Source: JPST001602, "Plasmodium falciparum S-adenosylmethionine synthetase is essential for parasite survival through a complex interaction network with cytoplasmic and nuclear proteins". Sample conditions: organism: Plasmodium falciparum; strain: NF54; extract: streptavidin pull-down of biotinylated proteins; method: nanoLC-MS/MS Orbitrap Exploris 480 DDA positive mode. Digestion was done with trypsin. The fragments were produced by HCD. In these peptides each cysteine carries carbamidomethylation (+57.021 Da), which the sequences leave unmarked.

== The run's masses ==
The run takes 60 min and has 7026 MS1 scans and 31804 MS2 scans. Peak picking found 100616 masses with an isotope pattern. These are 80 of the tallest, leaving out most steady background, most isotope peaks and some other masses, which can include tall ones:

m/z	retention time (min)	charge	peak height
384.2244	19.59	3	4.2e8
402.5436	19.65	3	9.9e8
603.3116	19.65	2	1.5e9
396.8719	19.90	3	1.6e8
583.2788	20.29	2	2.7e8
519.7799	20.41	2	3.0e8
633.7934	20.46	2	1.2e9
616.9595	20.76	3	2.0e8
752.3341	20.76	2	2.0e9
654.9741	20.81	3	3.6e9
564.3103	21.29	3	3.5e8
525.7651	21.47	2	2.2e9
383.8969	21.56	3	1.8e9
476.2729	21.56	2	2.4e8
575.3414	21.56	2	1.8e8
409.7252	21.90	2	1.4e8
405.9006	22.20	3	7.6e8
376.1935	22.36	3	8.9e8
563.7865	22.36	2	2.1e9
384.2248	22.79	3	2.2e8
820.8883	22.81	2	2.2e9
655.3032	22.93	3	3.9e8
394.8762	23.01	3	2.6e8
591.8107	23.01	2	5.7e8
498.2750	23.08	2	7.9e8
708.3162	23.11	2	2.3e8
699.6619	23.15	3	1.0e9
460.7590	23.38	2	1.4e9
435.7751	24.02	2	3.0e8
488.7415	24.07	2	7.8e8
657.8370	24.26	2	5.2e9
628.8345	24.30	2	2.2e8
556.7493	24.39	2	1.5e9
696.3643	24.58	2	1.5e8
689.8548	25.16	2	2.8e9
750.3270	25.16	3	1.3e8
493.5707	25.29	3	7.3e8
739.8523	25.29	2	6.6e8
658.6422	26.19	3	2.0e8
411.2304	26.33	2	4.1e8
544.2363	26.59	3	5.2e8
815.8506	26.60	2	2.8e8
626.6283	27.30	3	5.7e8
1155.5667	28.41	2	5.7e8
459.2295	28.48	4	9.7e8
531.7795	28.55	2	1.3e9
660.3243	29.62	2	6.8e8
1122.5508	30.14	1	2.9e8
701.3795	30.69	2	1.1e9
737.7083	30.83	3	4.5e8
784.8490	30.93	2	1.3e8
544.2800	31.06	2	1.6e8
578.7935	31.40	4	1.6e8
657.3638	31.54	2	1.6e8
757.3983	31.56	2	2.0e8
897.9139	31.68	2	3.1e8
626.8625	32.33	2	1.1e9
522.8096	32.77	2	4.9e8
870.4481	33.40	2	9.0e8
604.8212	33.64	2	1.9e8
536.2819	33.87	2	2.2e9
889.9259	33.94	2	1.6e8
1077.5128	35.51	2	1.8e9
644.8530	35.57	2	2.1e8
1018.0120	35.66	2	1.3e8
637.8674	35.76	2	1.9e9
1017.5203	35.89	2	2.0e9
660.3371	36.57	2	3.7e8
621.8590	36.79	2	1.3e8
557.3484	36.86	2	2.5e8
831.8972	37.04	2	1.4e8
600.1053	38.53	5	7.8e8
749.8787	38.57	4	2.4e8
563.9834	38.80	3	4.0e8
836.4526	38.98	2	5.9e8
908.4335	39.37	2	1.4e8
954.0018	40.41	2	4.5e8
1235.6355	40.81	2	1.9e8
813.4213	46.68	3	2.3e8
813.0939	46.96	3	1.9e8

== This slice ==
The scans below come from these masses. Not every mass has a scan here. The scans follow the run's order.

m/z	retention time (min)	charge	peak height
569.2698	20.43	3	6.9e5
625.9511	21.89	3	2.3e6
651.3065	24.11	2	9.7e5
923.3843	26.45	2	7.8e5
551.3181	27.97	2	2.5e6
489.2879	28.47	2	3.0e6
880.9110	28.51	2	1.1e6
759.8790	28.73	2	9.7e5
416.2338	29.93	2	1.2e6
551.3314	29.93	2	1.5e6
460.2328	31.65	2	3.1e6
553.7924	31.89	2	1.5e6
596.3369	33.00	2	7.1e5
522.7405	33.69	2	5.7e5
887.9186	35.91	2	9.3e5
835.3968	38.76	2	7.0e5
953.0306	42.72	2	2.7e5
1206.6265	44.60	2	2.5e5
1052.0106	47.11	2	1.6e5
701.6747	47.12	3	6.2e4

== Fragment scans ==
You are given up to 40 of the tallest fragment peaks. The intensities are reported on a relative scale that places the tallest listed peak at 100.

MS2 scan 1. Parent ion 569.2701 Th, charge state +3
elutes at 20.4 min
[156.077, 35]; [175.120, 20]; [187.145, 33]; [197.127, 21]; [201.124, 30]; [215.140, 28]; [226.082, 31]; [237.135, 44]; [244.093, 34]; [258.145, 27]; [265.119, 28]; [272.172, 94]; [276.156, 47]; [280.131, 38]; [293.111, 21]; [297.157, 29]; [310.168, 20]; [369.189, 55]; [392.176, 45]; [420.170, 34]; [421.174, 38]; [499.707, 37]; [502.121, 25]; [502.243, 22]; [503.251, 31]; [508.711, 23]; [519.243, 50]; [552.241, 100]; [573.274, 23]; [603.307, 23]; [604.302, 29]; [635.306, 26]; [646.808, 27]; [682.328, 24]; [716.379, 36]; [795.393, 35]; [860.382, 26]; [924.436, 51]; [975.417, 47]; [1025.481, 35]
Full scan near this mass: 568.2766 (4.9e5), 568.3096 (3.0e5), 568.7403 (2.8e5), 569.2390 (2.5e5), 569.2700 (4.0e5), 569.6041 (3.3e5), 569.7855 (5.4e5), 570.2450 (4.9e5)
Likeliest peptide: ENVAFYEHNNNNLK
ID confidence: 0.90
Interpreted peaks: [(716.379, "y6+"), (573.274, "y9++"), (646.808, "y10++"), (682.328, "y11++"), (244.093, "b2+"), (226.082, "b2-H2O+")]

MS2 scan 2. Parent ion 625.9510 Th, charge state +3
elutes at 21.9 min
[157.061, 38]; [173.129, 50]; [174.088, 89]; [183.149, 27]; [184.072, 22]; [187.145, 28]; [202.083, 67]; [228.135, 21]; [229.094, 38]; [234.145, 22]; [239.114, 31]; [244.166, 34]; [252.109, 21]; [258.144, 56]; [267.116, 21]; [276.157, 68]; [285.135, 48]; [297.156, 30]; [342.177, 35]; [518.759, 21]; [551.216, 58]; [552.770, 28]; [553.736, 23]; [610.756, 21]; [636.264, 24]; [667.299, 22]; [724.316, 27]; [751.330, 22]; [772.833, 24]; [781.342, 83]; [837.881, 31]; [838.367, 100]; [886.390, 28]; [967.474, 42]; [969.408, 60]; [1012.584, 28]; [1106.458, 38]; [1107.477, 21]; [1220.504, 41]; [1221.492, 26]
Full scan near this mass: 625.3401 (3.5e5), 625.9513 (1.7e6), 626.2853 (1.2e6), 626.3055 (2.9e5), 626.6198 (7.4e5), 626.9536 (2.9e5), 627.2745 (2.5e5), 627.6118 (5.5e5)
Likeliest peptide: NSLNNINHMSSICDEK
ID confidence: 0.99
Interpreted peaks: [(276.157, "y2+"), (551.216, "y4+"), (751.330, "y6+"), (838.367, "y7+"), (969.408, "y8+"), (1106.458, "y9+"), (553.736, "y9++"), (1220.504, "y10+"), (610.756, "y10++"), (667.299, "y11++"), (724.316, "y12++"), (781.342, "y13++"), (837.881, "y14++"), (202.083, "b2+"), (258.144, "y2-H2O+"), (772.833, "y13-NH3++"), (184.072, "b2-H2O+"), (297.156, "b3-H2O+"), (174.088, "a2+"), (228.135, "LN internal"), (229.094, "NN internal"), (252.109, "NH internal"), (342.177, "LNN internal")]

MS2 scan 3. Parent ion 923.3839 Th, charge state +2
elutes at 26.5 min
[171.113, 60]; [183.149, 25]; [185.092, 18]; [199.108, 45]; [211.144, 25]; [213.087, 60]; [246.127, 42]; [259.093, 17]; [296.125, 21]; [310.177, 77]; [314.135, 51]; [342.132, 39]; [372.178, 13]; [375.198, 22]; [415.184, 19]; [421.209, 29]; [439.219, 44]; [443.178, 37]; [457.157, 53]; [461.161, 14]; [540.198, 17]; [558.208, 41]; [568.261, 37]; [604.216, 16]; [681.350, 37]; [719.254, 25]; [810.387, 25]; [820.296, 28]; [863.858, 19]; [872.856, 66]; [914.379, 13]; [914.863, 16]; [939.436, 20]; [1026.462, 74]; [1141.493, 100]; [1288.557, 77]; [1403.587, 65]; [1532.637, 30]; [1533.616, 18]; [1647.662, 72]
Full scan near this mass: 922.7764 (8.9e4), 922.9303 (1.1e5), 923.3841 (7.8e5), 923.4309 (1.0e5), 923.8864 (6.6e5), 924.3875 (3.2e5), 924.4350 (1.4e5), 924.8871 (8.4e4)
Likeliest peptide: TPDEDFDSEELEEYK
ID confidence: 0.99
Interpreted peaks: [(310.177, "y2+"), (439.219, "y3+"), (568.261, "y4+"), (681.350, "y5+"), (810.387, "y6+"), (939.436, "y7+"), (1026.462, "y8+"), (1141.493, "y9+"), (1288.557, "y10+"), (1403.587, "y11+"), (1532.637, "y12+"), (1647.662, "y13+"), (872.856, "y14++"), (199.108, "b2+"), (314.135, "b3+"), (443.178, "b4+"), (558.208, "b5+"), (820.296, "b7+"), (421.209, "y3-H2O+"), (863.858, "y14-H2O++"), (296.125, "b3-H2O+"), (540.198, "b5-H2O+"), (171.113, "a2+"), (415.184, "a4+"), (914.379, "p-H2O++"), (914.863, "p-NH3++"), (185.092, "PD-CO internal"), (213.087, "PD internal"), (259.093, "EE internal"), (342.132, "PDE internal"), (372.178, "EEL internal"), (457.157, "PDED internal"), (719.254, "PDEDFD internal")]

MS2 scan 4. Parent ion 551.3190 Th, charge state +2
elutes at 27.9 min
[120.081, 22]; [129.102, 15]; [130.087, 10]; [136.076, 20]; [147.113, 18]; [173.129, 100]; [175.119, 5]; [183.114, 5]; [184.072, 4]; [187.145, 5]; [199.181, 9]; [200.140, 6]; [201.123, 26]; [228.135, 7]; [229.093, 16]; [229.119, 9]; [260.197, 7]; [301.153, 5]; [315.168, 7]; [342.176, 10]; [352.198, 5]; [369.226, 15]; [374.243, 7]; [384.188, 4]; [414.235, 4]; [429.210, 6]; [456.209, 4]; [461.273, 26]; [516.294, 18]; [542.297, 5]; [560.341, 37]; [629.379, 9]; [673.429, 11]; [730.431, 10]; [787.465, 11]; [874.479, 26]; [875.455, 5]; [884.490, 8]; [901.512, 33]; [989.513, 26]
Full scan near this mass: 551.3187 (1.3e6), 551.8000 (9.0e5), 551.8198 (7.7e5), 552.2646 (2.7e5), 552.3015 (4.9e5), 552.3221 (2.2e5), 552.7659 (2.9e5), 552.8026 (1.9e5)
Likeliest peptide: SINNIVSNLK
ID confidence: 0.99
Interpreted peaks: [(147.113, "y1+"), (260.197, "y2+"), (374.243, "y3+"), (461.273, "y4+"), (560.341, "y5+"), (673.429, "y6+"), (787.465, "y7+"), (901.512, "y8+"), (201.123, "b2+"), (315.168, "b3+"), (429.210, "b4+"), (542.297, "b5+"), (129.102, "y1-H2O+"), (130.087, "y1-NH3+"), (884.490, "y8-NH3+"), (183.114, "b2-H2O+"), (173.129, "a2+"), (200.140, "IN-CO internal"), (228.135, "IN internal"), (229.093, "NN internal"), (301.153, "VSN internal"), (342.176, "INN internal"), (414.235, "NIVS internal")]
Likely co-fragmented peptide: IDGSTIFPPR/2 at m/z 551.80, with y1+ 175.119, b2+ 229.119, y3+ 369.226, y4+ 516.294, y5+ 629.379, y6+ 730.431, y8+ 874.479, y9+ 989.513

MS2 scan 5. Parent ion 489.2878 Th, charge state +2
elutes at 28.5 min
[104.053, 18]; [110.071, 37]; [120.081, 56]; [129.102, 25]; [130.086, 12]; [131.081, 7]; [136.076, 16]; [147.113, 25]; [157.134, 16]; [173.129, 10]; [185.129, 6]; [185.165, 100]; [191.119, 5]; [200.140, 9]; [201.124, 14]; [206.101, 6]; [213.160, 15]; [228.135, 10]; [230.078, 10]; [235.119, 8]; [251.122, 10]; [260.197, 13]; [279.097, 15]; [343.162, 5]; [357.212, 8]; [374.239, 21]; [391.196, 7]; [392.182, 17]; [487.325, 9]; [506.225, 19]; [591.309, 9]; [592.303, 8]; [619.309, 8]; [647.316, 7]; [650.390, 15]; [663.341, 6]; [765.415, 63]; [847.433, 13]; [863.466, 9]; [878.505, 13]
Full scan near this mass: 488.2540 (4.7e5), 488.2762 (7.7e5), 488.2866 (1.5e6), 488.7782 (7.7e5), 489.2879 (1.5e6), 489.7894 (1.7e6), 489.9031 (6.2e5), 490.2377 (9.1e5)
Likeliest peptide: VIDYINIK
ID confidence: 0.99
Interpreted peaks: [(147.113, "y1+"), (260.197, "y2+"), (374.239, "y3+"), (487.325, "y4+"), (650.390, "y5+"), (765.415, "y6+"), (878.505, "y7+"), (213.160, "b2+"), (129.102, "y1-H2O+"), (130.086, "y1-NH3+"), (357.212, "y3-NH3+"), (185.165, "a2+"), (200.140, "IN-CO internal"), (228.135, "IN internal"), (279.097, "DY internal"), (391.196, "YIN internal"), (392.182, "IDY internal"), (506.225, "DYIN internal"), (136.076, "Imm-Y")]

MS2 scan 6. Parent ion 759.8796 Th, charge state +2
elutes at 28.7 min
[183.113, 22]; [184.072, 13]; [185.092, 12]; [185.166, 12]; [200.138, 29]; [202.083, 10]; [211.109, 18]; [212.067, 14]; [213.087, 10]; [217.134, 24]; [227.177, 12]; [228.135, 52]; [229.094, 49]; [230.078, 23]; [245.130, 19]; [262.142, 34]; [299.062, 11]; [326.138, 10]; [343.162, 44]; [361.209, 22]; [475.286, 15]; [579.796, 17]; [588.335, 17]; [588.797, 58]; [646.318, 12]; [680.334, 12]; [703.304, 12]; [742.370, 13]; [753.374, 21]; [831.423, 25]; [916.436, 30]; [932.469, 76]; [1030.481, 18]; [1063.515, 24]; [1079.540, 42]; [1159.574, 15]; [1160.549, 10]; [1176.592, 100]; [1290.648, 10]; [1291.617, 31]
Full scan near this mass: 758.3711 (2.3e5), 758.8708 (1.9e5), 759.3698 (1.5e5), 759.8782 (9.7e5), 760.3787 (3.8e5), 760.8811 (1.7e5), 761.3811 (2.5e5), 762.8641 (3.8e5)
Likeliest peptide: INDPFTNENIVDK
ID confidence: 0.99
Interpreted peaks: [(262.142, "y2+"), (361.209, "y3+"), (588.335, "y5+"), (831.423, "y7+"), (932.469, "y8+"), (1079.540, "y9+"), (1176.592, "y10+"), (588.797, "y10++"), (1291.617, "y11+"), (646.318, "y11++"), (228.135, "b2+"), (343.162, "b3+"), (1159.574, "y10-NH3+"), (579.796, "y10-H2O++"), (211.109, "b2-NH3+"), (326.138, "b3-NH3+"), (200.138, "a2+"), (185.092, "DP-CO internal"), (202.083, "ND-CO internal"), (213.087, "DP internal"), (217.134, "PF-CO internal"), (230.078, "ND internal"), (245.130, "PF internal"), (703.304, "PFTNEN internal")]

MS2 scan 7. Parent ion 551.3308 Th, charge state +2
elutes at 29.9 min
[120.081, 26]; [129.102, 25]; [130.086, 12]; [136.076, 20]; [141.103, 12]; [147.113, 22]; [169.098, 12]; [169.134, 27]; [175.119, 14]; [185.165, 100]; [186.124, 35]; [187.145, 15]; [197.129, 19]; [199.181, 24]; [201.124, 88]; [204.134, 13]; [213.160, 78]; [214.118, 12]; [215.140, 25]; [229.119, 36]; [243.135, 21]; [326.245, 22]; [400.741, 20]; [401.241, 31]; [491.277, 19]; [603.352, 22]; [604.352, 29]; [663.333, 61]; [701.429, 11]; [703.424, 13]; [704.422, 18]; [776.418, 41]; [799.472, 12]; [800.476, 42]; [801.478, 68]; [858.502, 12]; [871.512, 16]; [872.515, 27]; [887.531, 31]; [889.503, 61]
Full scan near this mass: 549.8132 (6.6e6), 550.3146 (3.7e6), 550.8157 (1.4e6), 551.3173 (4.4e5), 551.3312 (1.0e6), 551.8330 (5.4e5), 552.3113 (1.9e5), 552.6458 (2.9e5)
Likeliest peptide: LVLLGDTSVGK
ID confidence: 0.99
Interpreted peaks: [(147.113, "y1+"), (204.134, "y2+"), (663.333, "y7+"), (776.418, "y8+"), (889.503, "y9+"), (213.160, "b2+"), (326.245, "b3+"), (129.102, "y1-H2O+"), (130.086, "y1-NH3+"), (186.124, "y2-H2O+"), (185.165, "a2+")]

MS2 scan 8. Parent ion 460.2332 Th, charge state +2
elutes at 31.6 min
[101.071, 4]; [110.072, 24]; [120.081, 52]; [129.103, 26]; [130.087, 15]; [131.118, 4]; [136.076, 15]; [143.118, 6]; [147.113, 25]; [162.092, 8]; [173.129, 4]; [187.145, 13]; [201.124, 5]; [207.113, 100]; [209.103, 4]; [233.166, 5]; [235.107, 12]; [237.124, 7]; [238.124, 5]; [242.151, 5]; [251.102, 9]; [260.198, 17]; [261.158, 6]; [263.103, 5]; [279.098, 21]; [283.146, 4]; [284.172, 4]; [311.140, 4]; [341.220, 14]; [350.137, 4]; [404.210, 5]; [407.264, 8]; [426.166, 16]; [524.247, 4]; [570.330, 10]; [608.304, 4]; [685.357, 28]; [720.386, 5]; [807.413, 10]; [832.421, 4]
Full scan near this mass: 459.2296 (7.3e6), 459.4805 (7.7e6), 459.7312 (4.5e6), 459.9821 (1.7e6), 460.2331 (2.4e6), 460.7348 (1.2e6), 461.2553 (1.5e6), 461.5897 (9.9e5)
Likeliest peptide: SFDYFLK
ID confidence: 0.99
Interpreted peaks: [(147.113, "y1+"), (260.198, "y2+"), (407.264, "y3+"), (570.330, "y4+"), (685.357, "y5+"), (832.421, "y6+"), (235.107, "b2+"), (350.137, "b3+"), (129.103, "y1-H2O+"), (130.087, "y1-NH3+"), (207.113, "a2+"), (233.166, "FL-CO internal"), (251.102, "DY-CO internal"), (261.158, "FL internal"), (263.103, "FD internal"), (279.098, "DY internal"), (283.146, "YF-CO internal"), (311.140, "YF internal"), (426.166, "FDY internal"), (120.081, "Imm-F"), (136.076, "Imm-Y")]

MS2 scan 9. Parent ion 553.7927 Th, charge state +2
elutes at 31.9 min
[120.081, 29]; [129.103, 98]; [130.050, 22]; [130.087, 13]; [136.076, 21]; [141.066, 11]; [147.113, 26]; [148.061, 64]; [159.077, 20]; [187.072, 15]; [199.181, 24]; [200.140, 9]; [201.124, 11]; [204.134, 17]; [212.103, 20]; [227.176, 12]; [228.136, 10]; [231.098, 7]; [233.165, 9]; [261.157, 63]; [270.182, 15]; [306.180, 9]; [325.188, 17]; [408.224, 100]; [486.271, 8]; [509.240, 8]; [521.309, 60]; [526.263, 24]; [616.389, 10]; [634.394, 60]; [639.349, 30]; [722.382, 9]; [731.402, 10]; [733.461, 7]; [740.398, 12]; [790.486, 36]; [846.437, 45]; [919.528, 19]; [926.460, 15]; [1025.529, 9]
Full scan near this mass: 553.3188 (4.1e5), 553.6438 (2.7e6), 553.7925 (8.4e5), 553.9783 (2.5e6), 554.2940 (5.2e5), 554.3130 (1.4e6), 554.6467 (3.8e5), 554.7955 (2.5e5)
Likeliest peptide: KFLNIDDIE
ID confidence: 0.99
Interpreted peaks: [(148.061, "y1+"), (616.389, "b5+"), (731.402, "b6+"), (846.437, "b7+"), (130.050, "y1-H2O+"), (486.271, "b4-NH3+"), (120.081, "Imm-F")]
Likely co-fragmented peptide: GEKPNLTEGVIIFGGK/3 at m/z 553.64, with y1+ 147.113, b2+ 187.072, y2+ 204.134, y3+ 261.157, y4+ 408.224, y5+ 521.309, b5+ 526.263, y6+ 634.394, b6+ 639.349, y7+ 733.461, b7+ 740.398, y8+ 790.486, y9+ 919.528, b9+ 926.460, b10+ 1025.529

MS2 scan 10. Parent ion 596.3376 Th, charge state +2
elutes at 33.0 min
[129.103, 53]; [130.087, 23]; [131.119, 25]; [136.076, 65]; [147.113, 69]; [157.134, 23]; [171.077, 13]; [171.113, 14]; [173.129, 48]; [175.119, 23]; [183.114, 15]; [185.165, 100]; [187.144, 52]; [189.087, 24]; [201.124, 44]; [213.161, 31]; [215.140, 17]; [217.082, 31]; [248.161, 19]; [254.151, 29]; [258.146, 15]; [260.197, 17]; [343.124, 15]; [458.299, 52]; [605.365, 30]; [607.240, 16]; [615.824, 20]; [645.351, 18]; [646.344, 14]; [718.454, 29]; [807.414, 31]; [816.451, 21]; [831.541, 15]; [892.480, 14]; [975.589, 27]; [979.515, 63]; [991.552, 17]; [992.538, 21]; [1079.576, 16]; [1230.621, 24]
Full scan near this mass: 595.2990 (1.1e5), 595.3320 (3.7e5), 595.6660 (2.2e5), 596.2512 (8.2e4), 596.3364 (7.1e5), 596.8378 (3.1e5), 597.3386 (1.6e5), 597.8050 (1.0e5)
Likeliest peptide: TDGSIIFPITK
ID confidence: 0.90
Interpreted peaks: [(147.113, "y1+"), (248.161, "y2+"), (458.299, "y4+"), (605.365, "y5+"), (718.454, "y6+"), (831.541, "y7+"), (975.589, "y9+"), (217.082, "b2+"), (129.103, "y1-H2O+"), (130.087, "y1-NH3+"), (343.124, "b4-H2O+"), (189.087, "a2+"), (258.146, "GSI internal")]

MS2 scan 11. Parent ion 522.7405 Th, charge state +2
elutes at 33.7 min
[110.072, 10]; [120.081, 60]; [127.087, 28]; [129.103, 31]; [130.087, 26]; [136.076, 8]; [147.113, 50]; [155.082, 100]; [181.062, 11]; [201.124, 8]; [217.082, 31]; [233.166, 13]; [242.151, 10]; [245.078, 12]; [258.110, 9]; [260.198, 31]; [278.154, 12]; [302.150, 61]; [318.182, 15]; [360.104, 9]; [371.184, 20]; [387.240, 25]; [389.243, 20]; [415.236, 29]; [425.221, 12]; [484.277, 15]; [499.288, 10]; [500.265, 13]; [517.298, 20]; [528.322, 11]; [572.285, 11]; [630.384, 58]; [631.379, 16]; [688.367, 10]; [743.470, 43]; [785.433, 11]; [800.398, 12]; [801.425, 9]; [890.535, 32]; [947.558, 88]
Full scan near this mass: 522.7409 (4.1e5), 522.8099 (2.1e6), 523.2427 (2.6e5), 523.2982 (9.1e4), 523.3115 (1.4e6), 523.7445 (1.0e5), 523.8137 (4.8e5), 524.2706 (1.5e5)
Likeliest peptide: DEDIFFMK
ID confidence: 0.99
Interpreted peaks: [(147.113, "y1+"), (278.154, "y2+"), (425.221, "y3+"), (572.285, "y4+"), (800.398, "y6+"), (245.078, "b2+"), (360.104, "b3+"), (129.103, "y1-H2O+"), (130.087, "y1-NH3+"), (217.082, "a2+"), (120.081, "Imm-F")]

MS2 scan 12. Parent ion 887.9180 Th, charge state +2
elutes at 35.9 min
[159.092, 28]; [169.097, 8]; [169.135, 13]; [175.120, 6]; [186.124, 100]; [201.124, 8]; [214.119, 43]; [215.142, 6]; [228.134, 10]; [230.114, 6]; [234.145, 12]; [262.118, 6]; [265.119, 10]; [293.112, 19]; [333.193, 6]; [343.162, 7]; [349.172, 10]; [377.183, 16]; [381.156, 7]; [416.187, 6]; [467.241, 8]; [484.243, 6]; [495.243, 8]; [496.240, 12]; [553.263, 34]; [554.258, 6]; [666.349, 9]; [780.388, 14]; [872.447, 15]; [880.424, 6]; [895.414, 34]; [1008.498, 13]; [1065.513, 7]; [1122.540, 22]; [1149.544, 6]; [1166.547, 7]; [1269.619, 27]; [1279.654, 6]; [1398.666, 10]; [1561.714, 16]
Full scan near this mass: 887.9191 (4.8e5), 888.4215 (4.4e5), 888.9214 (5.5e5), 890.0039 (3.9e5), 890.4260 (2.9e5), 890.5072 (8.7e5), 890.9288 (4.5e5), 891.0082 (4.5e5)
Likeliest peptide: NVYEFNIDNIGFDSK
ID confidence: 0.99
Interpreted peaks: [(234.145, "y2+"), (349.172, "y3+"), (496.240, "y4+"), (553.263, "y5+"), (666.349, "y6+"), (780.388, "y7+"), (895.414, "y8+"), (1008.498, "y9+"), (1122.540, "y10+"), (1269.619, "y11+"), (1398.666, "y12+"), (1561.714, "y13+"), (214.119, "b2+"), (377.183, "b3+"), (880.424, "b7+"), (186.124, "a2+"), (228.134, "NI internal"), (262.118, "FN internal"), (265.119, "YE-CO internal"), (293.112, "YE internal"), (343.162, "NID internal")]

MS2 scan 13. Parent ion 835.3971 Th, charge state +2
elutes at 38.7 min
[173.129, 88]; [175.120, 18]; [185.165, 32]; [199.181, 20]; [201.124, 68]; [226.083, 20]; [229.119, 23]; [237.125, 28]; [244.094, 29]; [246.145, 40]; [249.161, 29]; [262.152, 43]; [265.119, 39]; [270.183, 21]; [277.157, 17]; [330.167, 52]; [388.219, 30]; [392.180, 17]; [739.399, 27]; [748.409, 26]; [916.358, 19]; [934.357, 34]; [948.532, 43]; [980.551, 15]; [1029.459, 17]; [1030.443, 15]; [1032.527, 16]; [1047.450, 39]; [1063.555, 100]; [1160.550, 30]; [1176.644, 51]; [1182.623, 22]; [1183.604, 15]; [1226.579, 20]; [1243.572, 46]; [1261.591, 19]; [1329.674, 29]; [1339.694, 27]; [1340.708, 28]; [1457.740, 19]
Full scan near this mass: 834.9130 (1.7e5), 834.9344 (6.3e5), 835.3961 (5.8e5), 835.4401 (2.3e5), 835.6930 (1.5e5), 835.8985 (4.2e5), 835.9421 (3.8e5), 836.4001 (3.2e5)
Likeliest peptide: ENNFYEHLITYLN
ID confidence: 0.98
Interpreted peaks: [(246.145, "y2+"), (244.094, "b2+"), (934.357, "b7+"), (1047.450, "b8+"), (1160.550, "b9+"), (1261.591, "b10+"), (229.119, "y2-NH3+"), (392.180, "y3-NH3+"), (226.083, "b2-H2O+"), (916.358, "b7-H2O+"), (1029.459, "b8-H2O+"), (1030.443, "b8-NH3+"), (1243.572, "b10-H2O+")]

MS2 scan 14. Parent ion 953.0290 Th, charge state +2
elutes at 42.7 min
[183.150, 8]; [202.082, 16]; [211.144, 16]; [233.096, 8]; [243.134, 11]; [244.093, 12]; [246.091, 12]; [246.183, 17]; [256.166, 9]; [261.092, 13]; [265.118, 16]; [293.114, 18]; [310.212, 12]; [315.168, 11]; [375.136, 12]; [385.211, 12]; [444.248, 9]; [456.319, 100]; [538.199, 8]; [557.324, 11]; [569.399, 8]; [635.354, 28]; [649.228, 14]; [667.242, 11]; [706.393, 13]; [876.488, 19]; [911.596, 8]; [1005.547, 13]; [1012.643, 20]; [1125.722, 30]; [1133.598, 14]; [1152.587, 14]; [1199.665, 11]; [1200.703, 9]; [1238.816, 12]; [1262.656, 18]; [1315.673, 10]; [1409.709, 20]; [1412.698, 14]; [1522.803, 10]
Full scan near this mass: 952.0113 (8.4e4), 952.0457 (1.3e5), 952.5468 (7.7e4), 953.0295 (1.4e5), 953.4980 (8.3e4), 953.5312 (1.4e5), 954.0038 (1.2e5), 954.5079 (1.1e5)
Likeliest peptide: EYMNEIITTQLIPIVK
ID confidence: 0.99
Interpreted peaks: [(246.183, "y2+"), (456.319, "y4+"), (569.399, "y5+"), (911.596, "y8+"), (1012.643, "y9+"), (1125.722, "y10+"), (1238.816, "y11+"), (293.114, "b2+"), (538.199, "b4+"), (667.242, "b5+"), (649.228, "b5-H2O+"), (265.118, "a2+"), (183.150, "IP-CO internal"), (211.144, "IP internal"), (243.134, "EI internal"), (244.093, "NE internal"), (246.091, "MN internal"), (310.212, "PIV internal"), (375.136, "MNE internal"), (444.248, "ITTQ internal")]

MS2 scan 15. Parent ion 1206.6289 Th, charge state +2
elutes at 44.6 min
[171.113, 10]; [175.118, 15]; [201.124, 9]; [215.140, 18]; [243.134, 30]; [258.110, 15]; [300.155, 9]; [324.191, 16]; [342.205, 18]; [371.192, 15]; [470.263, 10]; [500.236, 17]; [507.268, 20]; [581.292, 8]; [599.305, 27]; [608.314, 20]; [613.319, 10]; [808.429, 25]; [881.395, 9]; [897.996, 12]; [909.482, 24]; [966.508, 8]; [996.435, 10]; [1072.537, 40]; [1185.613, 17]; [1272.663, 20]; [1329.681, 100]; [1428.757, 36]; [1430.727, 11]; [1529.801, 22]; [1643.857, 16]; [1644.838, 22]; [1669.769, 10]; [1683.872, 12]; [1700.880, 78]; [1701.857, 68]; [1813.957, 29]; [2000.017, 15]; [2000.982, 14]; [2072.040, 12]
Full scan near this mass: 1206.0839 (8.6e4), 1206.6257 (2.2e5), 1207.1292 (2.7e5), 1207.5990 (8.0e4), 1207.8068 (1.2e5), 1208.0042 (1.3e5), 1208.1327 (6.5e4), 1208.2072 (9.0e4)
Likeliest peptide: ELVAGEIGNTVGSIYTSLTGFQR
ID confidence: 0.99
Interpreted peaks: [(175.118, "y1+"), (507.268, "y4+"), (608.314, "y5+"), (808.429, "y7+"), (909.482, "y8+"), (1072.537, "y9+"), (1185.613, "y10+"), (1272.663, "y11+"), (1329.681, "y12+"), (1428.757, "y13+"), (1529.801, "y14+"), (1643.857, "y15+"), (1700.880, "y16+"), (1813.957, "y17+"), (2000.017, "y19+"), (243.134, "b2+"), (342.205, "b3+"), (470.263, "b5+"), (599.305, "b6+"), (324.191, "b3-H2O+"), (581.292, "b6-H2O+"), (966.508, "b10-H2O+"), (215.140, "a2+"), (171.113, "VA internal"), (201.124, "TV internal"), (258.110, "AGE internal"), (300.155, "GEI internal"), (371.192, "AGEI internal")]

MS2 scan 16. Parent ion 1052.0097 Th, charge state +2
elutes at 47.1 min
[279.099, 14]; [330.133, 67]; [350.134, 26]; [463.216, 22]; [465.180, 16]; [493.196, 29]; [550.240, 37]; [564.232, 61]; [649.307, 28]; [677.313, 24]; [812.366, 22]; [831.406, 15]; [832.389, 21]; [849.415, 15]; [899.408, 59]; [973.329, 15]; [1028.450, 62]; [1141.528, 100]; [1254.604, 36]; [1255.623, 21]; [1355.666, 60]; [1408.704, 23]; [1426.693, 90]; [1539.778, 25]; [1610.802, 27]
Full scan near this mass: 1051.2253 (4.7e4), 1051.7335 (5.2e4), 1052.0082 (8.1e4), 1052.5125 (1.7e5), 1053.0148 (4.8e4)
Likeliest peptide: DVDYAIATLLESYVSCQR
ID confidence: 0.99
Interpreted peaks: [(463.216, "y3+"), (550.240, "y4+"), (649.307, "y5+"), (812.366, "y6+"), (899.408, "y7+"), (1028.450, "y8+"), (1141.528, "y9+"), (1254.604, "y10+"), (1355.666, "y11+"), (1426.693, "y12+"), (1539.778, "y13+"), (1610.802, "y14+"), (330.133, "b3+"), (493.196, "b4+"), (564.232, "b5+"), (677.313, "b6+"), (849.415, "b8+"), (1408.704, "y12-H2O+"), (279.099, "DY internal"), (350.134, "DYA internal")]

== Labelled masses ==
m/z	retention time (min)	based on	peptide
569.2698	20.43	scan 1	ENVAFYEHNNNNLK
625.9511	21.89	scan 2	NSLNNINHMSSICDEK
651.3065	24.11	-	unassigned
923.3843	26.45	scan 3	TPDEDFDSEELEEYK
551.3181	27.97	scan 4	SINNIVSNLK
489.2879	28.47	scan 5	VIDYINIK
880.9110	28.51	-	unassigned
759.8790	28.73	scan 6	INDPFTNENIVDK
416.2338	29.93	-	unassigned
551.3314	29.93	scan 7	LVLLGDTSVGK
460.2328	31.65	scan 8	SFDYFLK
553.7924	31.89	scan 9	KFLNIDDIE
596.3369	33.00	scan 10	TDGSIIFPITK
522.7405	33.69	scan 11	DEDIFFMK
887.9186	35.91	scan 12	NVYEFNIDNIGFDSK
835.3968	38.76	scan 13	ENNFYEHLITYLN
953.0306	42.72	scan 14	EYMNEIITTQLIPIVK
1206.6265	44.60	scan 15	ELVAGEIGNTVGSIYTSLTGFQR
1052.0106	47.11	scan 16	DVDYAIATLLESYVSCQR
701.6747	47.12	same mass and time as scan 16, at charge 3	DVDYAIATLLESYVSCQR